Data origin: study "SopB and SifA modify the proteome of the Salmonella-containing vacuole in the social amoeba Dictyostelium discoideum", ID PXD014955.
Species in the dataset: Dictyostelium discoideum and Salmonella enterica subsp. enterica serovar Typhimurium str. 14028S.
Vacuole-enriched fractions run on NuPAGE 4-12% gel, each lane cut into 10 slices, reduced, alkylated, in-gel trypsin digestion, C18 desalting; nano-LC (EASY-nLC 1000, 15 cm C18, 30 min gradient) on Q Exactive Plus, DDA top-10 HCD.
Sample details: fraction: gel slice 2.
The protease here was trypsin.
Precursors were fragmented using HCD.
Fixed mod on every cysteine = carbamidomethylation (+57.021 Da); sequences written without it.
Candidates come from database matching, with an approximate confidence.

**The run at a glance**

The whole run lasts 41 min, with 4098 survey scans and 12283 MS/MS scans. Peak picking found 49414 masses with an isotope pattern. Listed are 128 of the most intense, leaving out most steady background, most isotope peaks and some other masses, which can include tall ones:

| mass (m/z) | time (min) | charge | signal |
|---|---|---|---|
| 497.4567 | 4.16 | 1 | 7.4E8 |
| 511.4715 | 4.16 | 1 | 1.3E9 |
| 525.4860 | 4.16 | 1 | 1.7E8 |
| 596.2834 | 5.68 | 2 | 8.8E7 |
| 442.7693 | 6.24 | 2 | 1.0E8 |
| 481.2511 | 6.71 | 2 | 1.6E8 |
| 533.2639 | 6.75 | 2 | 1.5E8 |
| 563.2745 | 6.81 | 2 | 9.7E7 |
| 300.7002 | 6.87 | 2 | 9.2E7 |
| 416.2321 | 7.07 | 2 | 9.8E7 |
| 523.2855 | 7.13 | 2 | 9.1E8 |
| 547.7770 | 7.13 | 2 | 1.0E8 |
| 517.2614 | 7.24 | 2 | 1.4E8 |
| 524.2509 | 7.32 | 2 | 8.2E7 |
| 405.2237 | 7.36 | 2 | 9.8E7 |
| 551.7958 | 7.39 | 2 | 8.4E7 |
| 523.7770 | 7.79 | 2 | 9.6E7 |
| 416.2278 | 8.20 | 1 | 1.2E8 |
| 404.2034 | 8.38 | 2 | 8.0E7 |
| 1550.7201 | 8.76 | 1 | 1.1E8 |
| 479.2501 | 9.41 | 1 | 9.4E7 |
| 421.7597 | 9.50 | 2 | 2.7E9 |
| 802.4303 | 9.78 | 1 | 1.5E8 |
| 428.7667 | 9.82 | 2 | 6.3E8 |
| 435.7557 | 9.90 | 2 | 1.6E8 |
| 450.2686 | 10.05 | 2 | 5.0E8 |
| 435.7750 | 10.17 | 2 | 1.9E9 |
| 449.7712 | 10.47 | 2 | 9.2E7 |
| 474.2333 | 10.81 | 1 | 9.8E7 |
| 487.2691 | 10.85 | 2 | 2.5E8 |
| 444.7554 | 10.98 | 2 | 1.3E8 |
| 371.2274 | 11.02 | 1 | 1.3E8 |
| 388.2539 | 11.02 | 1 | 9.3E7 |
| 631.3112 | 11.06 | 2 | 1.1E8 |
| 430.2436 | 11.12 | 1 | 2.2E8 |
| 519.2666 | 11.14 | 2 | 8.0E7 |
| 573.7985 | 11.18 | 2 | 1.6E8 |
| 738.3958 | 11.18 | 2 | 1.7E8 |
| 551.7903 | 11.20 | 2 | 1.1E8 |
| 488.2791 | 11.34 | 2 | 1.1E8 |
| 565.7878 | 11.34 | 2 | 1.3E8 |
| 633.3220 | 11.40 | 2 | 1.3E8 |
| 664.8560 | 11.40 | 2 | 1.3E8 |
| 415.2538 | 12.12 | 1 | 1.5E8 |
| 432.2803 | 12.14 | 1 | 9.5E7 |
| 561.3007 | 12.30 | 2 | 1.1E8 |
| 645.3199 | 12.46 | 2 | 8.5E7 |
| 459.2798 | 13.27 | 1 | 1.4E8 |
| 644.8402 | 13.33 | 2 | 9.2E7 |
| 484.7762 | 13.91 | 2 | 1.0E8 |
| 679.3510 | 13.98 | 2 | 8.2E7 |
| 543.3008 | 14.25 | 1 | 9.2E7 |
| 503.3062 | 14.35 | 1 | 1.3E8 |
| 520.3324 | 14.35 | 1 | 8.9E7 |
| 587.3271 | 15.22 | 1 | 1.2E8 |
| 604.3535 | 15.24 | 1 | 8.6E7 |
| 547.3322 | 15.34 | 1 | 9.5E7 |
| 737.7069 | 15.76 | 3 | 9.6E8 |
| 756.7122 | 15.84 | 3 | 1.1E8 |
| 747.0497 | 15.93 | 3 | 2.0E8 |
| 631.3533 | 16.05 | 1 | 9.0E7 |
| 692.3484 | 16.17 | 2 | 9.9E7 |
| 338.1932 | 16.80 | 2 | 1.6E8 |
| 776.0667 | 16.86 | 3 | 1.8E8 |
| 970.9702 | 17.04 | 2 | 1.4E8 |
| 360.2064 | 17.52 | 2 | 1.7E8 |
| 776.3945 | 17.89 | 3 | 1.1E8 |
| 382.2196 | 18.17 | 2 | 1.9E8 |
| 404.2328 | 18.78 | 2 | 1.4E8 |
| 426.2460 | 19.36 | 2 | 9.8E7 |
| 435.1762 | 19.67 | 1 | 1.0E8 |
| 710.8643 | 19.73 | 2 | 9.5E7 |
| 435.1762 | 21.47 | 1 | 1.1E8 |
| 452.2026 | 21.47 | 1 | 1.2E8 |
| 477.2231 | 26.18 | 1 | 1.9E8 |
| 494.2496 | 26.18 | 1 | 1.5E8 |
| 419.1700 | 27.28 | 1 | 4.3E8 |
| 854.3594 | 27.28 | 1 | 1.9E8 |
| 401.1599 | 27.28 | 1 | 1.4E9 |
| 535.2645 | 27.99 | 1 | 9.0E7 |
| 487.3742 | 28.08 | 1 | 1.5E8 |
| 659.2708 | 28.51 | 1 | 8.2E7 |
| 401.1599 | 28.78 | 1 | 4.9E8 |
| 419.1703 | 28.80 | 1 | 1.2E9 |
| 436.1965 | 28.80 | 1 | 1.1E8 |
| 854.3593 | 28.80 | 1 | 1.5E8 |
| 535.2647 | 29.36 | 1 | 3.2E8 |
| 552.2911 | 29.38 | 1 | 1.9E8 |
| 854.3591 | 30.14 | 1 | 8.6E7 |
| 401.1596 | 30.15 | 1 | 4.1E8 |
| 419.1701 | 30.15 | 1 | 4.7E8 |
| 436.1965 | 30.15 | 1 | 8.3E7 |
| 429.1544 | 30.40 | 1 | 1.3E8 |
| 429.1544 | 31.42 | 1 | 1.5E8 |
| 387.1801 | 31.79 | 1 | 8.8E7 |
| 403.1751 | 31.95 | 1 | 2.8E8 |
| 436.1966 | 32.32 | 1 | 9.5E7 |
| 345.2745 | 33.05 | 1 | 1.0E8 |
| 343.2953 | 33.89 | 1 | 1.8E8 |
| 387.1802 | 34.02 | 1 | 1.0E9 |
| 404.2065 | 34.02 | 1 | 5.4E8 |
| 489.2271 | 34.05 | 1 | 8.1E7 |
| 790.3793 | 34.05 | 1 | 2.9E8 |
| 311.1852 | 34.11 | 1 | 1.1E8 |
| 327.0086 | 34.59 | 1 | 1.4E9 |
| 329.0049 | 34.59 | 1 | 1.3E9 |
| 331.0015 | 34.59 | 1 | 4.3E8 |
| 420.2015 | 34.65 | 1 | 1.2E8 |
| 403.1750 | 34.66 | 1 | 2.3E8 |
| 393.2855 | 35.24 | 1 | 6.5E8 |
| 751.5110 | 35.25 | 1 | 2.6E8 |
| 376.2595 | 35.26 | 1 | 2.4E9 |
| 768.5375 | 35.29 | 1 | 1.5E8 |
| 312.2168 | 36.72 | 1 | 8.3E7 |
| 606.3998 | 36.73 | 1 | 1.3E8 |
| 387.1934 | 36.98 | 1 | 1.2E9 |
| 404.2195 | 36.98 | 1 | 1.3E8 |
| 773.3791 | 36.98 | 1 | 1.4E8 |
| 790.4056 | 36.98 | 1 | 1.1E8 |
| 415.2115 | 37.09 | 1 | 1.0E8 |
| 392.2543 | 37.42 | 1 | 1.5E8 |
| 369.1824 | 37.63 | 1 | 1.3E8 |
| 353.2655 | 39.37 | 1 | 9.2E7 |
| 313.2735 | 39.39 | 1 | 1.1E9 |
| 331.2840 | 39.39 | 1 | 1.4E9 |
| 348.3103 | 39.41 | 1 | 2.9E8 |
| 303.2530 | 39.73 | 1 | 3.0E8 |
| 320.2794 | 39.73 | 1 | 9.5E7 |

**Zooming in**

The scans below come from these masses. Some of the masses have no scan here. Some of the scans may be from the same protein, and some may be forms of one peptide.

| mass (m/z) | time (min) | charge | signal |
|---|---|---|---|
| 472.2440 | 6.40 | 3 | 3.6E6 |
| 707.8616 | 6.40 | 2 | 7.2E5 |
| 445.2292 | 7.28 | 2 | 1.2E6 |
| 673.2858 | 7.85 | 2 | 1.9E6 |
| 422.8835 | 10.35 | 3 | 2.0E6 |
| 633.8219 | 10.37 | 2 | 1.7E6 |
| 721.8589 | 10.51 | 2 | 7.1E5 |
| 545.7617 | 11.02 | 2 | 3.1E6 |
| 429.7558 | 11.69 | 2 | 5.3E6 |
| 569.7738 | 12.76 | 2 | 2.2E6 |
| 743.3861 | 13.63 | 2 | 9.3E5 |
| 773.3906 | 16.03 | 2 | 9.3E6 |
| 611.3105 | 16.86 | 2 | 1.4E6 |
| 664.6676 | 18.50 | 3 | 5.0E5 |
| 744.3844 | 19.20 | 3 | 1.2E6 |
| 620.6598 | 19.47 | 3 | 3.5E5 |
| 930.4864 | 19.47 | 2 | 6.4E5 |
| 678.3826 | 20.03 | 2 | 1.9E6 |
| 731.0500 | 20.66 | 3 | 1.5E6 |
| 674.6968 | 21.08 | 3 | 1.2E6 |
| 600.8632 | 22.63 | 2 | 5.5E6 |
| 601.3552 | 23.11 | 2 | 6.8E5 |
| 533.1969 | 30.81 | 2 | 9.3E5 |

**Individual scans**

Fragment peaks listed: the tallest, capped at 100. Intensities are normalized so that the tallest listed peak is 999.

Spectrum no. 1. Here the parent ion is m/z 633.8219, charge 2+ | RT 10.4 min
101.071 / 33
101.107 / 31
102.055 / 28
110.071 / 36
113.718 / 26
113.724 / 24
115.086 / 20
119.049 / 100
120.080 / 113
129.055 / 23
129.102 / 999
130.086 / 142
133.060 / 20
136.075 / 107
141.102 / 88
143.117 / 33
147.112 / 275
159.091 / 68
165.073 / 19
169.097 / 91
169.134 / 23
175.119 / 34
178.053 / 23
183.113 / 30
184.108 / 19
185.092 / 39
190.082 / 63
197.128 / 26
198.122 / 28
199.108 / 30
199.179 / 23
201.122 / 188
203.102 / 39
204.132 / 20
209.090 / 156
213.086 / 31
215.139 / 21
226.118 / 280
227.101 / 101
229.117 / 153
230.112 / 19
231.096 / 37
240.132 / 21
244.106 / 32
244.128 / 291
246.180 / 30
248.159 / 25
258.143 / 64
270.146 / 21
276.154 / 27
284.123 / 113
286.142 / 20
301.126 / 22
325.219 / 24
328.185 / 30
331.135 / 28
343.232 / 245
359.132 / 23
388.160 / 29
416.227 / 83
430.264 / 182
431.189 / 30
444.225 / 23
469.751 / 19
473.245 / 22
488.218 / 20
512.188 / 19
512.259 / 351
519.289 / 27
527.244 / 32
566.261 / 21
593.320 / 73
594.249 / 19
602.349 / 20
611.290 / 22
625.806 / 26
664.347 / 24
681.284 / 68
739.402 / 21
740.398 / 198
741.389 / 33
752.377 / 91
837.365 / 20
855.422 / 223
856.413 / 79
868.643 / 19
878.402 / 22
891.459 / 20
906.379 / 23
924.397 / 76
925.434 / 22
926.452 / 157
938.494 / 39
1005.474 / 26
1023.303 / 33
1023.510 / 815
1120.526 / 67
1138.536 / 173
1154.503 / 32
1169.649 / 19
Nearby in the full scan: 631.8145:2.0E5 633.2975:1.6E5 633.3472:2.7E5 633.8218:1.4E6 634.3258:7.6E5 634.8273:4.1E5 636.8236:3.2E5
Interpreted peaks:
147.11 → y1
246.18 → y2
343.23 → y3
430.26 → y4
593.32 → y5
740.40 → y6
855.42 → y7
926.45 → y8
1023.51 → y9
512.26 → y9^2
1138.54 → y10
244.13 → b2
527.24 → b5
924.40 → b8
1120.53 → b10
129.10 → y1-18
130.09 → y1-17
226.12 → b2-18
227.10 → b2-17
101.11 → a1
141.10 → int PA-28
169.10 → int PA
169.13 → int PV-28
185.09 → int SP
197.13 → int PV
213.09 → int DP
284.12 → int DPA
431.19 → int PADF
594.25 → int PADFY
681.28 → int PADFYS
120.08 → F immonium
136.08 → Y immonium
Matches:
1) KDPADFYSPVK (almost certain, 99%)
Source protein: Myosin-I heavy chain (myoI, Q9U1M8)
Probably co-isolated: DLVAQHLNVEK/2 at m/z 633.35, with b2 229.12, y2 276.15, b3 328.19, y5 602.35, y6 739.40, b8 891.46

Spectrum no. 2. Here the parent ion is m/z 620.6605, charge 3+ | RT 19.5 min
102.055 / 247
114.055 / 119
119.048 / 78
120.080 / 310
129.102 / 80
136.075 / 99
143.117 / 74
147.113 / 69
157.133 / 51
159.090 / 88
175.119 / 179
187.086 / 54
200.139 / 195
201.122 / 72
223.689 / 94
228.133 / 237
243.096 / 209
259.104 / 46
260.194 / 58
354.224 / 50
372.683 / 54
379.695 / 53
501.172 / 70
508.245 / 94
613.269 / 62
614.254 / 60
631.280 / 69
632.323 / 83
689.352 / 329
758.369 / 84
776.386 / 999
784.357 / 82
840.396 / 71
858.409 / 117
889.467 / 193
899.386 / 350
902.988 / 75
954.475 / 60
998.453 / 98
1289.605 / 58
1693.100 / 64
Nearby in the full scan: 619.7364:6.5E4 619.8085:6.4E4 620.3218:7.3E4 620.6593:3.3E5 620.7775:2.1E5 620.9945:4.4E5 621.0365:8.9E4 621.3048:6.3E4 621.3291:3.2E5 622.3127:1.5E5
Interpreted peaks:
175.12 → y1
689.35 → y7
776.39 → y8
889.47 → y9
631.28 → b6
858.41 → b8
758.37 → y8-18
379.70 → y8-18^2
501.17 → b5-17
613.27 → b6-18
614.25 → b6-17
840.40 → b8-18
200.14 → int IN-28
201.12 → int LS
228.13 → int IN
102.06 → E immonium
Matches:
1) QTCAGLINLLSGTGGLER (highly likely, 90%)
Source protein: Myosin-I heavy chain (myoI, Q9U1M8)

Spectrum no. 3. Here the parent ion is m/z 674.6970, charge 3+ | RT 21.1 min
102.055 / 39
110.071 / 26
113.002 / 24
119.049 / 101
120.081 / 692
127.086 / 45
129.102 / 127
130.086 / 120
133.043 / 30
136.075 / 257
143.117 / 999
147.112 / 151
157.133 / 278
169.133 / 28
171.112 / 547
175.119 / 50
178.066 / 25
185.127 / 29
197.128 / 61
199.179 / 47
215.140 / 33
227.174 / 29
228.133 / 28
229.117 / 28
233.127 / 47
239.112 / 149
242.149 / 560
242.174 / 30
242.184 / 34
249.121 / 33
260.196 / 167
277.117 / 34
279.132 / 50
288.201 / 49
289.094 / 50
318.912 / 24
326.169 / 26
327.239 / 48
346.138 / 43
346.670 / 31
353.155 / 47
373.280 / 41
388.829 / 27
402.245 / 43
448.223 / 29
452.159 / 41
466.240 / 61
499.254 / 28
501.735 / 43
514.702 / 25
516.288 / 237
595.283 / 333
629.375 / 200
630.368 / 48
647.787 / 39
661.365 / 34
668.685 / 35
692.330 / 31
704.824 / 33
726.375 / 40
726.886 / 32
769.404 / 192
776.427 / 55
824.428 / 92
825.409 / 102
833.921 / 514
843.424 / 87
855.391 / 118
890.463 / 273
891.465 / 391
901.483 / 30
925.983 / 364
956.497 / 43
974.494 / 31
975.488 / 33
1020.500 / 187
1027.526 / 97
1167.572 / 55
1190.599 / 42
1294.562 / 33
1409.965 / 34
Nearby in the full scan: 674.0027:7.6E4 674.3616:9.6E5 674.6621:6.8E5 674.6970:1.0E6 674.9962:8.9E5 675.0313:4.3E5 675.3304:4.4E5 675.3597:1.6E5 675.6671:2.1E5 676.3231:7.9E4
Interpreted peaks:
147.11 → y1
260.20 → y2
373.28 → y3
661.37 → y5
824.43 → y6
769.40 → y12^2
833.92 → y13^2
890.46 → y14^2
925.98 → y15^2
171.11 → b2
242.15 → b3
129.10 → y1-18
130.09 → y1-17
242.18 → y2-18
825.41 → y13-17^2
143.12 → a2
668.69 → parent-17^3
157.13 → int LA-28
185.13 → int LA
199.18 → int LI-28
227.17 → int LI
289.09 → int CQ
452.16 → int YCQ
102.06 → E immonium
133.04 → C(cam) immonium
136.08 → Y immonium
Matches:
1) GLAIESLRDEIYCQLIK selected as M+1 (almost certain, 99%)
Source protein: Myosin-I heavy chain (myoI, Q9U1M8)

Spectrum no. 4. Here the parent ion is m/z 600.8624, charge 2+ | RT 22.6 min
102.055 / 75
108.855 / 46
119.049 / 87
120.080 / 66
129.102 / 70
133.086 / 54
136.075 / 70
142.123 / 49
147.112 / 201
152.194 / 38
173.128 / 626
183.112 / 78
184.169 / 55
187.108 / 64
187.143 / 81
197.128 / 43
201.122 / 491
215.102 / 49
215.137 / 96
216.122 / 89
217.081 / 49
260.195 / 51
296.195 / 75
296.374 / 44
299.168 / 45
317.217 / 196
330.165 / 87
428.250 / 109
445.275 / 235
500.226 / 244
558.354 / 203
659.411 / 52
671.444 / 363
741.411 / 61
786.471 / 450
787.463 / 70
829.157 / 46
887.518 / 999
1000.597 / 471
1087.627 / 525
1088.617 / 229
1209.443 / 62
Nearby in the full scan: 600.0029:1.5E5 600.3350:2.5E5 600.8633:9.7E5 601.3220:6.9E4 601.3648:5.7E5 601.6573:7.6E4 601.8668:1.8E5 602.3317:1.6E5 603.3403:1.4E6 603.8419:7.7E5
Interpreted peaks:
147.11 → y1
260.20 → y2
317.22 → y3
445.28 → y4
558.35 → y5
671.44 → y6
786.47 → y7
887.52 → y8
1000.60 → y9
1087.63 → y10
201.12 → b2
129.10 → y1-18
428.25 → y4-17
183.11 → b2-18
296.20 → b3-18
173.13 → a2
187.14 → int IT-28
197.13 → int IT-18
215.14 → int IT
217.08 → int TD
299.17 → int LQG
330.17 → int ITD
Matches:
1) ISITDLLQGLK (almost certain, 99%)
Source protein: Myosin-I heavy chain (myoI, Q9U1M8)

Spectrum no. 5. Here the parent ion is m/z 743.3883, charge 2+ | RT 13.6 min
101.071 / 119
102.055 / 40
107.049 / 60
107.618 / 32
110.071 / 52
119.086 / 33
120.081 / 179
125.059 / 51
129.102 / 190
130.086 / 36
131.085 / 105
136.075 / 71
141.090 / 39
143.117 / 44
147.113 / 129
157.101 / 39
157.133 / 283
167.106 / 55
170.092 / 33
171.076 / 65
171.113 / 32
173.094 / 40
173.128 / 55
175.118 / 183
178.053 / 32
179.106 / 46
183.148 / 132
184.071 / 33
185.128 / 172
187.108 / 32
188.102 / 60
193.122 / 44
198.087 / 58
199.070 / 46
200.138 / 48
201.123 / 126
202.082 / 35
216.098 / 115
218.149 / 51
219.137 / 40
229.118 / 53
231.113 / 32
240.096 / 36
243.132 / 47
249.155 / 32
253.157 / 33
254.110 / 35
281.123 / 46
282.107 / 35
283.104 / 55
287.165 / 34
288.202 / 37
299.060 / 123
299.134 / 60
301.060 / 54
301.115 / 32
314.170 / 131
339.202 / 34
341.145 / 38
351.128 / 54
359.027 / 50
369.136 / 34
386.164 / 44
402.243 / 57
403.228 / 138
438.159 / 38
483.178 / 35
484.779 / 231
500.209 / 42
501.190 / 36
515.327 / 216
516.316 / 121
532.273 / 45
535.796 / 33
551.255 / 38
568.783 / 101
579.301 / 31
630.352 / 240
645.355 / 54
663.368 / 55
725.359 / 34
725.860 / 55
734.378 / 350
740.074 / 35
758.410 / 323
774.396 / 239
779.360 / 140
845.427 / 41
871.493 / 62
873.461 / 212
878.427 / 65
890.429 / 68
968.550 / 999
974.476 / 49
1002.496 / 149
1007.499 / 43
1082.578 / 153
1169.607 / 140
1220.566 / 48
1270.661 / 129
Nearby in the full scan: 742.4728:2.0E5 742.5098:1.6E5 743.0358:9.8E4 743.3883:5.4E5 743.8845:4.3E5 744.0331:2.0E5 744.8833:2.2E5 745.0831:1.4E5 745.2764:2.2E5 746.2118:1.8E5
Interpreted peaks:
175.12 → y1
288.20 → y2
402.24 → y3
515.33 → y4
630.35 → y5
758.41 → y6
871.49 → y7
968.55 → y8
484.78 → y8^2
1082.58 → y9
1169.61 → y10
1270.66 → y11
216.10 → b2
198.09 → b2-18
199.07 → b2-17
299.13 → b3-18
386.16 → b4-18
500.21 → b5-18
501.19 → b5-17
101.07 → a1
188.10 → a2
734.38 → parent-18^2
184.07 → int SN-18
201.12 → int DL-28
202.08 → int SN
229.12 → int DL
339.20 → int PIQ
Matches:
1) QSTSNPIQDLNIR (almost certain, 99%)
Source protein: Myosin-I heavy chain (myoI, Q9U1M8)

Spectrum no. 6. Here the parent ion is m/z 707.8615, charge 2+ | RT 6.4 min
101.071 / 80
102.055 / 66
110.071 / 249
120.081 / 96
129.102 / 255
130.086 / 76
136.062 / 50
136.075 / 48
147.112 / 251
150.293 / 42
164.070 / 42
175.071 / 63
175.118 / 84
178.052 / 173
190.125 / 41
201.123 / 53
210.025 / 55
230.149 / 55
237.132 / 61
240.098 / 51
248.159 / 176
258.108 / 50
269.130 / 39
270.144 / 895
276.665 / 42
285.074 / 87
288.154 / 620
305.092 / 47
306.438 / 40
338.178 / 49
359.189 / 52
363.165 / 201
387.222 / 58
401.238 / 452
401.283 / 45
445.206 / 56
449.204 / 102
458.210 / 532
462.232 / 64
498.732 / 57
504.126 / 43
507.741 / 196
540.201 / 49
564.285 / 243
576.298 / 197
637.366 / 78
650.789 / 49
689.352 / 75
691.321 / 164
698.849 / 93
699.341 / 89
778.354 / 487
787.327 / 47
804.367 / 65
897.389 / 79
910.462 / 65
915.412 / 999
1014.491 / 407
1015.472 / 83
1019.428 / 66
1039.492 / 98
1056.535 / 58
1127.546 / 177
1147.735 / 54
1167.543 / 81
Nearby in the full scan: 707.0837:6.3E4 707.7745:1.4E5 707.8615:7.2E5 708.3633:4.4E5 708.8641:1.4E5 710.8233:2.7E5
Interpreted peaks:
147.11 → y1
248.16 → y2
576.30 → y5
691.32 → y6
778.35 → y7
915.41 → y8
458.21 → y8^2
1014.49 → y9
507.74 → y9^2
564.29 → y10^2
175.07 → b2
288.15 → b3
401.24 → b4
637.37 → b6
910.46 → b9
1039.49 → b10
129.10 → y1-18
130.09 → y1-17
230.15 → y2-18
359.19 → y3-17
449.20 → y8-18^2
498.73 → y9-18^2
270.14 → b3-18
698.85 → parent-18^2
699.34 → parent-17^2
201.12 → int SL
237.13 → int VH
240.10 → int EQ-18
258.11 → int EQ
101.07 → Q immonium
102.06 → E immonium
110.07 → H immonium
Matches:
1) SSLLVHSDAEQTK (almost certain, 99%)
Source protein: Myosin-I heavy chain (myoI, Q9U1M8)

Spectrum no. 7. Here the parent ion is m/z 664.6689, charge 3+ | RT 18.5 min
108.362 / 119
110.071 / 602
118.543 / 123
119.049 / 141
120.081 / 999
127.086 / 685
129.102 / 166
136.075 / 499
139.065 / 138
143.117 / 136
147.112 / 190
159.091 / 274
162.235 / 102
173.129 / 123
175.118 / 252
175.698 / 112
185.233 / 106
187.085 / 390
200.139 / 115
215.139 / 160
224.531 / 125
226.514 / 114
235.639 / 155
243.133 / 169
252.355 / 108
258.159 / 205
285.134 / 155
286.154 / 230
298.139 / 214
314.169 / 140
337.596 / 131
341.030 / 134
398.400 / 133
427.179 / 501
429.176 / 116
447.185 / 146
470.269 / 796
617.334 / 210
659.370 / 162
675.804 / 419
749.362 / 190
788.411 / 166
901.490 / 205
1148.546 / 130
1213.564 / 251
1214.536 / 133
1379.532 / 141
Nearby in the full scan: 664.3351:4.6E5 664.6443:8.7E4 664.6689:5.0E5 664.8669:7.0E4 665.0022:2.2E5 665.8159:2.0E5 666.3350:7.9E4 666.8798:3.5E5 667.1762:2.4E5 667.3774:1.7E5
Interpreted peaks:
175.12 → y1
470.27 → y4
235.64 → y4^2
617.33 → y5
1213.56 → y10
675.80 → y11^2
286.15 → b2
258.16 → a2
110.07 → H immonium
120.08 → F immonium
159.09 → W immonium
Matches:
1) VWELIHFTCSTFPPTR selected as M+1 (more likely than not, 80%)
Source protein: Myosin-I heavy chain (myoI, Q9U1M8), if the peptide is right

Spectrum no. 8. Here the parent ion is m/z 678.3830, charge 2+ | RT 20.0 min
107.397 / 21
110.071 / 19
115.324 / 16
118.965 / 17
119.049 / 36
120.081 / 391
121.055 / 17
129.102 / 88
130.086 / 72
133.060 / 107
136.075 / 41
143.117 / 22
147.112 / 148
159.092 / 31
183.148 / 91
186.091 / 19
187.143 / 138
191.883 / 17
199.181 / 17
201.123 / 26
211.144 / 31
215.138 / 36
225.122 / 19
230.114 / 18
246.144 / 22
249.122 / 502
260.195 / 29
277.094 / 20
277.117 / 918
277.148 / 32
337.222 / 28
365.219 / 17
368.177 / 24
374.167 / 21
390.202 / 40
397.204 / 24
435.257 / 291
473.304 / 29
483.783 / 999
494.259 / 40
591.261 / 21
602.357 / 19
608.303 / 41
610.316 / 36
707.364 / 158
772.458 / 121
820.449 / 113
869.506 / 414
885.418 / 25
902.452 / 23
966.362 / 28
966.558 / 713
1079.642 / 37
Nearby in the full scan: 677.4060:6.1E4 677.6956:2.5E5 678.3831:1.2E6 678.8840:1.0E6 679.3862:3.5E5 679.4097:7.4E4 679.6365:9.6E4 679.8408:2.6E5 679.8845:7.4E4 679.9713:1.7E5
Interpreted peaks:
147.11 → y1
260.20 → y2
473.30 → y4
772.46 → y7
869.51 → y8
435.26 → y8^2
966.56 → y9
483.78 → y9^2
1079.64 → y10
277.12 → b2
390.20 → b3
129.10 → y1-18
130.09 → y1-17
249.12 → a2
183.15 → int LP-28
211.14 → int LP
365.22 → int LPPG
397.20 → int PGIE
494.26 → int PPGIE
608.30 → int PPGIEN
610.32 → int PGIENV
120.08 → F immonium
Matches:
1) FELPPGIENVLK (almost certain, 99%)
Source protein: Myosin-I heavy chain (myoI, Q9U1M8)

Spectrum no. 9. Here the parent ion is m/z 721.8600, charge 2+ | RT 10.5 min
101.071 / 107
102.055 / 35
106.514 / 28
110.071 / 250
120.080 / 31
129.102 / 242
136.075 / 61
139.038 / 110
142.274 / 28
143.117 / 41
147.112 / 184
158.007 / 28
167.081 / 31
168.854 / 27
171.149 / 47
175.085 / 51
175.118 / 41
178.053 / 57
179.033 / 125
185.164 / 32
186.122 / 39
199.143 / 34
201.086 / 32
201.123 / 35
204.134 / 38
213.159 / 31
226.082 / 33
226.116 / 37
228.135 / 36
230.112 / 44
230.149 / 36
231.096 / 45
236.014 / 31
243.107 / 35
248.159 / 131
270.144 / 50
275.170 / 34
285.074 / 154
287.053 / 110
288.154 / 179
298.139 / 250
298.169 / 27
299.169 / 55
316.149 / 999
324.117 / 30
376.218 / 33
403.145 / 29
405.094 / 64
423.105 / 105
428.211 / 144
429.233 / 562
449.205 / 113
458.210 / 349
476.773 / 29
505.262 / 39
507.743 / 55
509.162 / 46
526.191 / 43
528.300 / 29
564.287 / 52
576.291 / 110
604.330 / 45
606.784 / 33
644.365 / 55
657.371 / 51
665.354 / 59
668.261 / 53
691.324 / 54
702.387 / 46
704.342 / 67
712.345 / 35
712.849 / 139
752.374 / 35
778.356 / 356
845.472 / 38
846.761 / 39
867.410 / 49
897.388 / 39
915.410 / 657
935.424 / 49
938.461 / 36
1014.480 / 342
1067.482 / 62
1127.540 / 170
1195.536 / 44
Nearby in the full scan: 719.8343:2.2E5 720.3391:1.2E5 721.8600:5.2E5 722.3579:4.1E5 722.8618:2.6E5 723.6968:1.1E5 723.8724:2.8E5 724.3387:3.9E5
Relative to scan 6, this peptide measures about 28.00 Da heavier. Recurring here: scan 6's y5, y6, y7, y8, y8^2, y9, y9^2 and y10^2. Shifted by that mass: scan 6's b3 to 316.15, b4 to 429.23, b6 to 665.35, b9 to 938.46, b10 to 1067.48.
Interpreted peaks:
147.11 → y1
248.16 → y2
376.22 → y3
505.26 → y4
576.29 → y5
691.32 → y6
778.36 → y7
915.41 → y8
458.21 → y8^2
1014.48 → y9
507.74 → y9^2
564.29 → y10^2
316.15 → b3
429.23 → b4
528.30 → b5
665.35 → b6
867.41 → b8
938.46 → b9
1067.48 → b10
1195.54 → b11
129.10 → y1-18
230.15 → y2-18
449.21 → y8-18^2
298.14 → b3-18
288.15 → a3
712.85 → parent-18^2
185.16 → int LV-28
201.09 → int AE
201.12 → int SL
213.16 → int LV
230.11 → int QT
403.15 → int SDAE
101.07 → Q immonium
102.06 → E immonium
110.07 → H immonium
Matches:
1) [Formyl]-SSLLVHSDAEQTK (more likely than not, 80%)
Source protein: Myosin-I heavy chain (myoI, Q9U1M8), if the peptide is right

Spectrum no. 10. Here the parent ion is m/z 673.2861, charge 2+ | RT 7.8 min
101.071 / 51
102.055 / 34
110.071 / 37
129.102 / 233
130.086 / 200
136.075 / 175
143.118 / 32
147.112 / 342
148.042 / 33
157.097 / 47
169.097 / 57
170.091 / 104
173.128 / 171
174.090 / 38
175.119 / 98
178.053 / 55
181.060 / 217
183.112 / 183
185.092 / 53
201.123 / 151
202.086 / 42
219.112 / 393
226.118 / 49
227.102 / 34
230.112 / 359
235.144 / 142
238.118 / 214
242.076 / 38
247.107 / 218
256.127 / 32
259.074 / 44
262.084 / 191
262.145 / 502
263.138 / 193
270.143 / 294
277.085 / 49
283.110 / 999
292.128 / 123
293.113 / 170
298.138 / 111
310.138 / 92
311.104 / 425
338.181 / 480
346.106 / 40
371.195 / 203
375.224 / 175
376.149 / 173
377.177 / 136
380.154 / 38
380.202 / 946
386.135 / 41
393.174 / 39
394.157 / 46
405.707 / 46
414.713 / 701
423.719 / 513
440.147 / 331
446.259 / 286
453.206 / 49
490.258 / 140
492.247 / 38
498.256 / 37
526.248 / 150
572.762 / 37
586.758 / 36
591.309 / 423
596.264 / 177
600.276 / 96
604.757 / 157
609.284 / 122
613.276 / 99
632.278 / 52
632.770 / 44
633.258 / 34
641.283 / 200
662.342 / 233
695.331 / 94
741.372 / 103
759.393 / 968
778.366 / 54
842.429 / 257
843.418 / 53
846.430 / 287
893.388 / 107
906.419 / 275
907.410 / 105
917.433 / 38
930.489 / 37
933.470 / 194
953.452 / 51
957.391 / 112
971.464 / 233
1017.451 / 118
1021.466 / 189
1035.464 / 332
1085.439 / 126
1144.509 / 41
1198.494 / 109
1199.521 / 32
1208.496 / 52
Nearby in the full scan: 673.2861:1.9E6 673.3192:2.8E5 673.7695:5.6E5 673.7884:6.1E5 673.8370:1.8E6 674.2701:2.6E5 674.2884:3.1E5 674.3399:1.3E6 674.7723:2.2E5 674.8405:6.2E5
Interpreted peaks:
147.11 → y1
262.15 → y2
375.22 → y3
446.26 → y4
759.39 → y7
380.20 → y7^2
906.42 → y8
1035.46 → y9
311.10 → b2
440.15 → b3
129.10 → y1-18
130.09 → y1-17
741.37 → y7-18
371.20 → y7-18^2
971.46 → y9-64
1017.45 → y9-18
247.11 → b2-64
376.15 → b3-64
283.11 → a2
641.28 → parent-64^2
298.14 → int PEA
526.25 → int PEALD
102.06 → E immonium
136.08 → Y immonium
Matches:
1) M[Oxidation]YEM[Oxidation]SPEALDK (almost certain, 98%)
Source protein: Myosin-I heavy chain (myoI, Q9U1M8)

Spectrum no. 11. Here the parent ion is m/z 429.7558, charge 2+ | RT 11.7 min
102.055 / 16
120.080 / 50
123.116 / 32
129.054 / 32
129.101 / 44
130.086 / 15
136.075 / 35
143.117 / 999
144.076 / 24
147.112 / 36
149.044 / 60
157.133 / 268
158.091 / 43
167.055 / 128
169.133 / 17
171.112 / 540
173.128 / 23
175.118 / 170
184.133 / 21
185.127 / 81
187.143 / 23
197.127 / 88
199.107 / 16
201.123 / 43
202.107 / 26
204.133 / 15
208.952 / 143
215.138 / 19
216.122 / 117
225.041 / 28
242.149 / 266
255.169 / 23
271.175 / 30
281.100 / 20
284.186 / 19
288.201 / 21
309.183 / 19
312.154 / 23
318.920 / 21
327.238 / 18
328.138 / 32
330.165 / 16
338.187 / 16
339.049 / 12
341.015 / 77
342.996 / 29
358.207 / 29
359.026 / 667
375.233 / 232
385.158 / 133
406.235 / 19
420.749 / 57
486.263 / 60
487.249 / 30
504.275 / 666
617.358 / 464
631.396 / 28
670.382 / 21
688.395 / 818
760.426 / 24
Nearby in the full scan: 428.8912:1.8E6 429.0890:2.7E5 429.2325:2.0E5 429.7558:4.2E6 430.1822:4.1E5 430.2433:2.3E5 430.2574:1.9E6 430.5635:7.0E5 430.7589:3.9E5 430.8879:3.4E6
Interpreted peaks:
175.12 → y1
288.20 → y2
375.23 → y3
504.28 → y4
617.36 → y5
309.18 → y5^2
688.40 → y6
171.11 → b2
242.15 → b3
158.09 → y1-17
271.18 → y2-17
358.21 → y3-17
486.26 → y4-18
487.25 → y4-17
670.38 → y6-18
143.12 → a2
420.75 → parent-18^2
157.13 → int LA-28
173.13 → int SL-28
185.13 → int LA
201.12 → int SL
312.15 → int IES-18
330.17 → int IES
102.06 → E immonium
Matches:
1) GLAIESLR (almost certain, 99%)
Source protein: Myosin-I heavy chain (myoI, Q9U1M8)

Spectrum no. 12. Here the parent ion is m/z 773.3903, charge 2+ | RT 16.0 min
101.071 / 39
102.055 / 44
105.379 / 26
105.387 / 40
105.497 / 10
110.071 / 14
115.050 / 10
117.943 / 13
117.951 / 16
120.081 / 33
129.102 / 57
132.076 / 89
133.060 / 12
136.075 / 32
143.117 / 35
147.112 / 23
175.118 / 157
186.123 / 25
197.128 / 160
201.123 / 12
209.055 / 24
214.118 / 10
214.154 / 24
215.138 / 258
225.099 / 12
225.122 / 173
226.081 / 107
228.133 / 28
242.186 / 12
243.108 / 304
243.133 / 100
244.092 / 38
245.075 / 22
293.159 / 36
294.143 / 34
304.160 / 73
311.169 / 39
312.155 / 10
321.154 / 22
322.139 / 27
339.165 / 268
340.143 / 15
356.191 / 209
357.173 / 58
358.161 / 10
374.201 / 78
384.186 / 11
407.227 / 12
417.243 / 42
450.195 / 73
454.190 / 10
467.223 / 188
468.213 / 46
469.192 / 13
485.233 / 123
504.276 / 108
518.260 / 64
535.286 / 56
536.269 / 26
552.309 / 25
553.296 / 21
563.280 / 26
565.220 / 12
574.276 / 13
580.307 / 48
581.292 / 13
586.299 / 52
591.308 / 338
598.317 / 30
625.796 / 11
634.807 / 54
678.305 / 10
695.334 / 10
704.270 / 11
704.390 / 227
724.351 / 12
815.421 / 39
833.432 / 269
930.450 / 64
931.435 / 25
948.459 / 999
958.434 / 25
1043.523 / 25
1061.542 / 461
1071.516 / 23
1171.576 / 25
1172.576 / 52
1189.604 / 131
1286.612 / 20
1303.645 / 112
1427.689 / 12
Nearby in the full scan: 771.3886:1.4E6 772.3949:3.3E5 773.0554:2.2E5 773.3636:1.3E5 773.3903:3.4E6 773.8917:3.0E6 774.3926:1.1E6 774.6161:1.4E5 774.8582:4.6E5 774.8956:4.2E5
Interpreted peaks:
175.12 → y1
304.16 → y2
417.24 → y3
504.28 → y4
591.31 → y5
704.39 → y6
833.43 → y7
948.46 → y8
1061.54 → y9
1189.60 → y10
1303.65 → y11
243.13 → b2
357.17 → b3
485.23 → b4
598.32 → b5
574.28 → y5-17
815.42 → y7-18
930.45 → y8-18
931.44 → y8-17
1043.52 → y9-18
1172.58 → y10-17
586.30 → y10-18^2
1286.61 → y11-17
225.12 → b2-18
339.17 → b3-18
467.22 → b4-18
580.31 → b5-18
581.29 → b5-17
695.33 → b6-18
102.06 → a1
215.14 → a2
201.12 → int LS
228.13 → int LN
243.11 → int NQ
245.08 → int DE
356.19 → int LNQ
358.16 → int IDE
101.07 → Q immonium
Matches:
1) ELNQIDELSSLER (almost certain, 99%)
Source protein: Myosin-I heavy chain (myoI, Q9U1M8)

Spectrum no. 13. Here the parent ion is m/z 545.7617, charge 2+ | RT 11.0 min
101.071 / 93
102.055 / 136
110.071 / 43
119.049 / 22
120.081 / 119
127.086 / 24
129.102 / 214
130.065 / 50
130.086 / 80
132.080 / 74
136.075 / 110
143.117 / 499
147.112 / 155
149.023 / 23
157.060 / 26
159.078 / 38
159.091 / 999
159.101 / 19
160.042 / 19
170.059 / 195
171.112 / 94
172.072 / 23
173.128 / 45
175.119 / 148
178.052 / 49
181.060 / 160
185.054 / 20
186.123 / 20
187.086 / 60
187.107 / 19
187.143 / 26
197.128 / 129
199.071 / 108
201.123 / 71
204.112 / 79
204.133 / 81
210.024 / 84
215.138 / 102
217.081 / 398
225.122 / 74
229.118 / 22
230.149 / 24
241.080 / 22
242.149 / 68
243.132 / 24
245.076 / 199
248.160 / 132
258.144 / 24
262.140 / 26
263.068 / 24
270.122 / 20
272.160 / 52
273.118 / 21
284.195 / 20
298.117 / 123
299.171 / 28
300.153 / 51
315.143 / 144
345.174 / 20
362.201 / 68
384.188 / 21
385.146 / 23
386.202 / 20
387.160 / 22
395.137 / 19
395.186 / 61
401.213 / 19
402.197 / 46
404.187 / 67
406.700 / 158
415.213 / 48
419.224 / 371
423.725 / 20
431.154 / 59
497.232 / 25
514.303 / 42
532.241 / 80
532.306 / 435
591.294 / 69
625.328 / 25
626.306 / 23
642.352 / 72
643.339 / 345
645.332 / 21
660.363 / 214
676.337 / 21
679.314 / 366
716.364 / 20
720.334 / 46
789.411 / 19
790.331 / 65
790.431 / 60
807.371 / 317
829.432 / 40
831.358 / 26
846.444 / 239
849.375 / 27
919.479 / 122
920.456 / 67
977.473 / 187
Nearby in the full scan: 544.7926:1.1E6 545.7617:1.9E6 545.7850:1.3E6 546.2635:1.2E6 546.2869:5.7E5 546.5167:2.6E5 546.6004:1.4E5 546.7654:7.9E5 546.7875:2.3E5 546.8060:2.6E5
Interpreted peaks:
147.11 → y1
248.16 → y2
362.20 → y3
419.22 → y4
532.31 → y5
660.36 → y6
846.44 → y7
423.73 → y7^2
245.08 → b2
431.15 → b3
129.10 → y1-18
130.09 → y1-17
230.15 → y2-18
345.17 → y3-17
401.21 → y4-18
402.20 → y4-17
258.14 → y5-17^2
642.35 → y6-18
643.34 → y6-17
415.21 → y7-17^2
217.08 → a2
143.12 → int LG-28
171.11 → int LG
172.07 → int GN
242.15 → int QL
273.12 → int GNT
299.17 → int QLG
315.14 → int WQ
386.20 → int LGNT
101.07 → Q immonium
102.06 → E immonium
159.09 → W immonium
Matches:
1) DEWQLGNTK (almost certain, 99%)
Source protein: Myosin-I heavy chain (myoI, Q9U1M8)

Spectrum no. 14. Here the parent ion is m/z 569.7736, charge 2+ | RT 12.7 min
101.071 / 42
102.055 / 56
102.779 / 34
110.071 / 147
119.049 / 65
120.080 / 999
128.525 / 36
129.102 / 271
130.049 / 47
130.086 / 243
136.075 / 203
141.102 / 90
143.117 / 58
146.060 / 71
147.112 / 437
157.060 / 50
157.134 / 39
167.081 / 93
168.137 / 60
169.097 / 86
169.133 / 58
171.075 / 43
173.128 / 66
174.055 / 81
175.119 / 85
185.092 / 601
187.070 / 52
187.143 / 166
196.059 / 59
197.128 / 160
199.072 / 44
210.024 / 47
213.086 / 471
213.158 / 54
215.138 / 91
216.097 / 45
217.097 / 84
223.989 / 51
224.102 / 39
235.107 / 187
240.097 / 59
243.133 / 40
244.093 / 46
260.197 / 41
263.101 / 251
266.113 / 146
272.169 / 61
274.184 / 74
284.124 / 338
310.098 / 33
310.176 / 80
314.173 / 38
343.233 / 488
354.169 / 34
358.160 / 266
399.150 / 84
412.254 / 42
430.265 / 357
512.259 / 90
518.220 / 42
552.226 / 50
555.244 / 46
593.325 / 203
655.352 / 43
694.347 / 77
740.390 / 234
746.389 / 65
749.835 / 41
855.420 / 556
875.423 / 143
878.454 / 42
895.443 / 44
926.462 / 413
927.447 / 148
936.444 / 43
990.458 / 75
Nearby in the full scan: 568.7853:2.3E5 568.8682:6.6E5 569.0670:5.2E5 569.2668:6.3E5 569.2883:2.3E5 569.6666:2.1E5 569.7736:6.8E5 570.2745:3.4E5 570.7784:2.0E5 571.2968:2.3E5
Against scan 1, this peptide measures about 128.10 Da lighter. Recurring here: scan 1's y1, y3, y4, y5, y6, y7, y8 and y9^2. Shifted by that mass: scan 1's b5 to 399.15 (b4 here).
Interpreted peaks:
147.11 → y1
343.23 → y3
430.27 → y4
593.33 → y5
740.39 → y6
855.42 → y7
926.46 → y8
512.26 → y9^2
213.09 → b2
284.12 → b3
399.15 → b4
129.10 → y1-18
130.09 → y1-17
412.25 → y4-18
266.11 → b3-18
185.09 → a2
141.10 → int PA-28
169.10 → int PA
169.13 → int PV-28
187.07 → int AD
197.13 → int PV
235.11 → int DF-28
263.10 → int DF
120.08 → F immonium
136.08 → Y immonium
Matches:
1) DPADFYSPVK (almost certain, 99%)
Source protein: Myosin-I heavy chain (myoI, Q9U1M8)

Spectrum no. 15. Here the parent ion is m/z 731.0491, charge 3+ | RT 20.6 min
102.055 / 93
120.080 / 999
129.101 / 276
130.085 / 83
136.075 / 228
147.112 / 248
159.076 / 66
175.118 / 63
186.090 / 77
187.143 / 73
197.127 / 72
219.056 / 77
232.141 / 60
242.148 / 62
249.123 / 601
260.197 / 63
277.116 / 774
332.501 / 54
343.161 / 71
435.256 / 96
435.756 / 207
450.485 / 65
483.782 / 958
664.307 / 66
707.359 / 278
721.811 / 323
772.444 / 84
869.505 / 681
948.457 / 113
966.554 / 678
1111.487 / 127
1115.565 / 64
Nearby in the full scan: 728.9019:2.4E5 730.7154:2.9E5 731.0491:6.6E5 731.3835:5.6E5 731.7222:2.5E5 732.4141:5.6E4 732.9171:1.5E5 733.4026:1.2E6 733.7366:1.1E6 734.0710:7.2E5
Interpreted peaks:
147.11 → y1
260.20 → y2
869.51 → y8
435.26 → y8^2
966.55 → y9
483.78 → y9^2
277.12 → b2
1111.49 → b9
129.10 → y1-18
130.09 → y1-17
249.12 → a2
343.16 → int ENV
102.06 → E immonium
120.08 → F immonium
435.76 → y8^2 M+1
Matches:
1) FEVDESKFELPPGIENVLK selected as M+1 (highly likely, 90%)
Source protein: Myosin-I heavy chain (myoI, Q9U1M8)

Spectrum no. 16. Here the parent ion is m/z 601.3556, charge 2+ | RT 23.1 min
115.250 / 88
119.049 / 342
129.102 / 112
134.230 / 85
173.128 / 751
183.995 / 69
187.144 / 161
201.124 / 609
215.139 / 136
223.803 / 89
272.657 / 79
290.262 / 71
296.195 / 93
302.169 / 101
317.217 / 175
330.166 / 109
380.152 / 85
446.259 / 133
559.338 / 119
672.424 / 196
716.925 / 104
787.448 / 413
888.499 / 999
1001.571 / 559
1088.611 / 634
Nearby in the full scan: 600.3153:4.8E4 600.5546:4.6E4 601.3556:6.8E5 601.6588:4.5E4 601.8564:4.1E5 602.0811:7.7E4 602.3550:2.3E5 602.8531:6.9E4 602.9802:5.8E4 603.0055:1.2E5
Compared with scan 4, this peptide measures about 0.99 Da heavier. Recurring here: scan 4's b2 and y3. Shifted by that mass: that scan's y4 to 446.26, y5 to 559.34, y6 to 672.42, y7 to 787.45, y8 to 888.50.
Interpreted peaks:
317.22 → y3
446.26 → y4
559.34 → y5
672.42 → y6
787.45 → y7
888.50 → y8
1001.57 → y9
1088.61 → y10
201.12 → b2
129.10 → y1-18
296.20 → b3-18
173.13 → a2
187.14 → int IT-28
215.14 → int IT
302.17 → int SIT
330.17 → int ITD
Matches:
1) ISITDLLQ[Deamidated]GLK (almost certain, 99%)
Source protein: Myosin-I heavy chain (myoI, Q9U1M8)

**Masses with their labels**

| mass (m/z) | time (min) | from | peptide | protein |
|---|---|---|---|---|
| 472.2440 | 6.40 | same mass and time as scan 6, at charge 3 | SSLLVHSDAEQTK | myoI |
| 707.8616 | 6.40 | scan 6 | SSLLVHSDAEQTK | myoI |
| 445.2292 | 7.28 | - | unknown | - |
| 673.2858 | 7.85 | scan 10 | M[Oxidation]YEM[Oxidation]SPEALDK | myoI |
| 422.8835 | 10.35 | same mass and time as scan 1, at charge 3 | KDPADFYSPVK | myoI |
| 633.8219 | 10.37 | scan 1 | KDPADFYSPVK | myoI |
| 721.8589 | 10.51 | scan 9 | [Formyl]-SSLLVHSDAEQTK (uncertain) | myoI, if the peptide is right |
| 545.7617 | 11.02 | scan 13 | DEWQLGNTK | myoI |
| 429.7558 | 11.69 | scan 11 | GLAIESLR | myoI |
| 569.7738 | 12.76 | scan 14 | DPADFYSPVK | myoI |
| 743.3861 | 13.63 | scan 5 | QSTSNPIQDLNIR | myoI |
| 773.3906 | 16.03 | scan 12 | ELNQIDELSSLER | myoI |
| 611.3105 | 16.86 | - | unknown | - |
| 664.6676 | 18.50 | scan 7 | VWELIHFTCSTFPPTR selected as M+1 (uncertain) | myoI, if the peptide is right |
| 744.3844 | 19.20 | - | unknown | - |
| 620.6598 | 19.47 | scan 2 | QTCAGLINLLSGTGGLER | myoI |
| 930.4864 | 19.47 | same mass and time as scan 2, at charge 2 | QTCAGLINLLSGTGGLER | myoI |
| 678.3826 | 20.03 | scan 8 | FELPPGIENVLK | myoI |
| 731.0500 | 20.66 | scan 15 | FEVDESKFELPPGIENVLK selected as M+1 | myoI |
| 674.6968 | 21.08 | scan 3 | GLAIESLRDEIYCQLIK selected as M+1 | myoI |
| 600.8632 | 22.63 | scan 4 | ISITDLLQGLK | myoI |
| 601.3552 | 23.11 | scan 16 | ISITDLLQ[Deamidated]GLK | myoI |
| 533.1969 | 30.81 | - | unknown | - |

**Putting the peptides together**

- Scans 1, 2, 3, 4, 5, 6, 8, 10, 11, 12, 13, 14, 15 and 16: 13 peptides of Myosin-I heavy chain (myoI, Q9U1M8). These scans cover residues 646-672, 864-876, 917-938, 947-965, 1162-1174, 1196-1206 and 1212-1241 of its 2357 residues. Scans 7 and 9 may belong here too.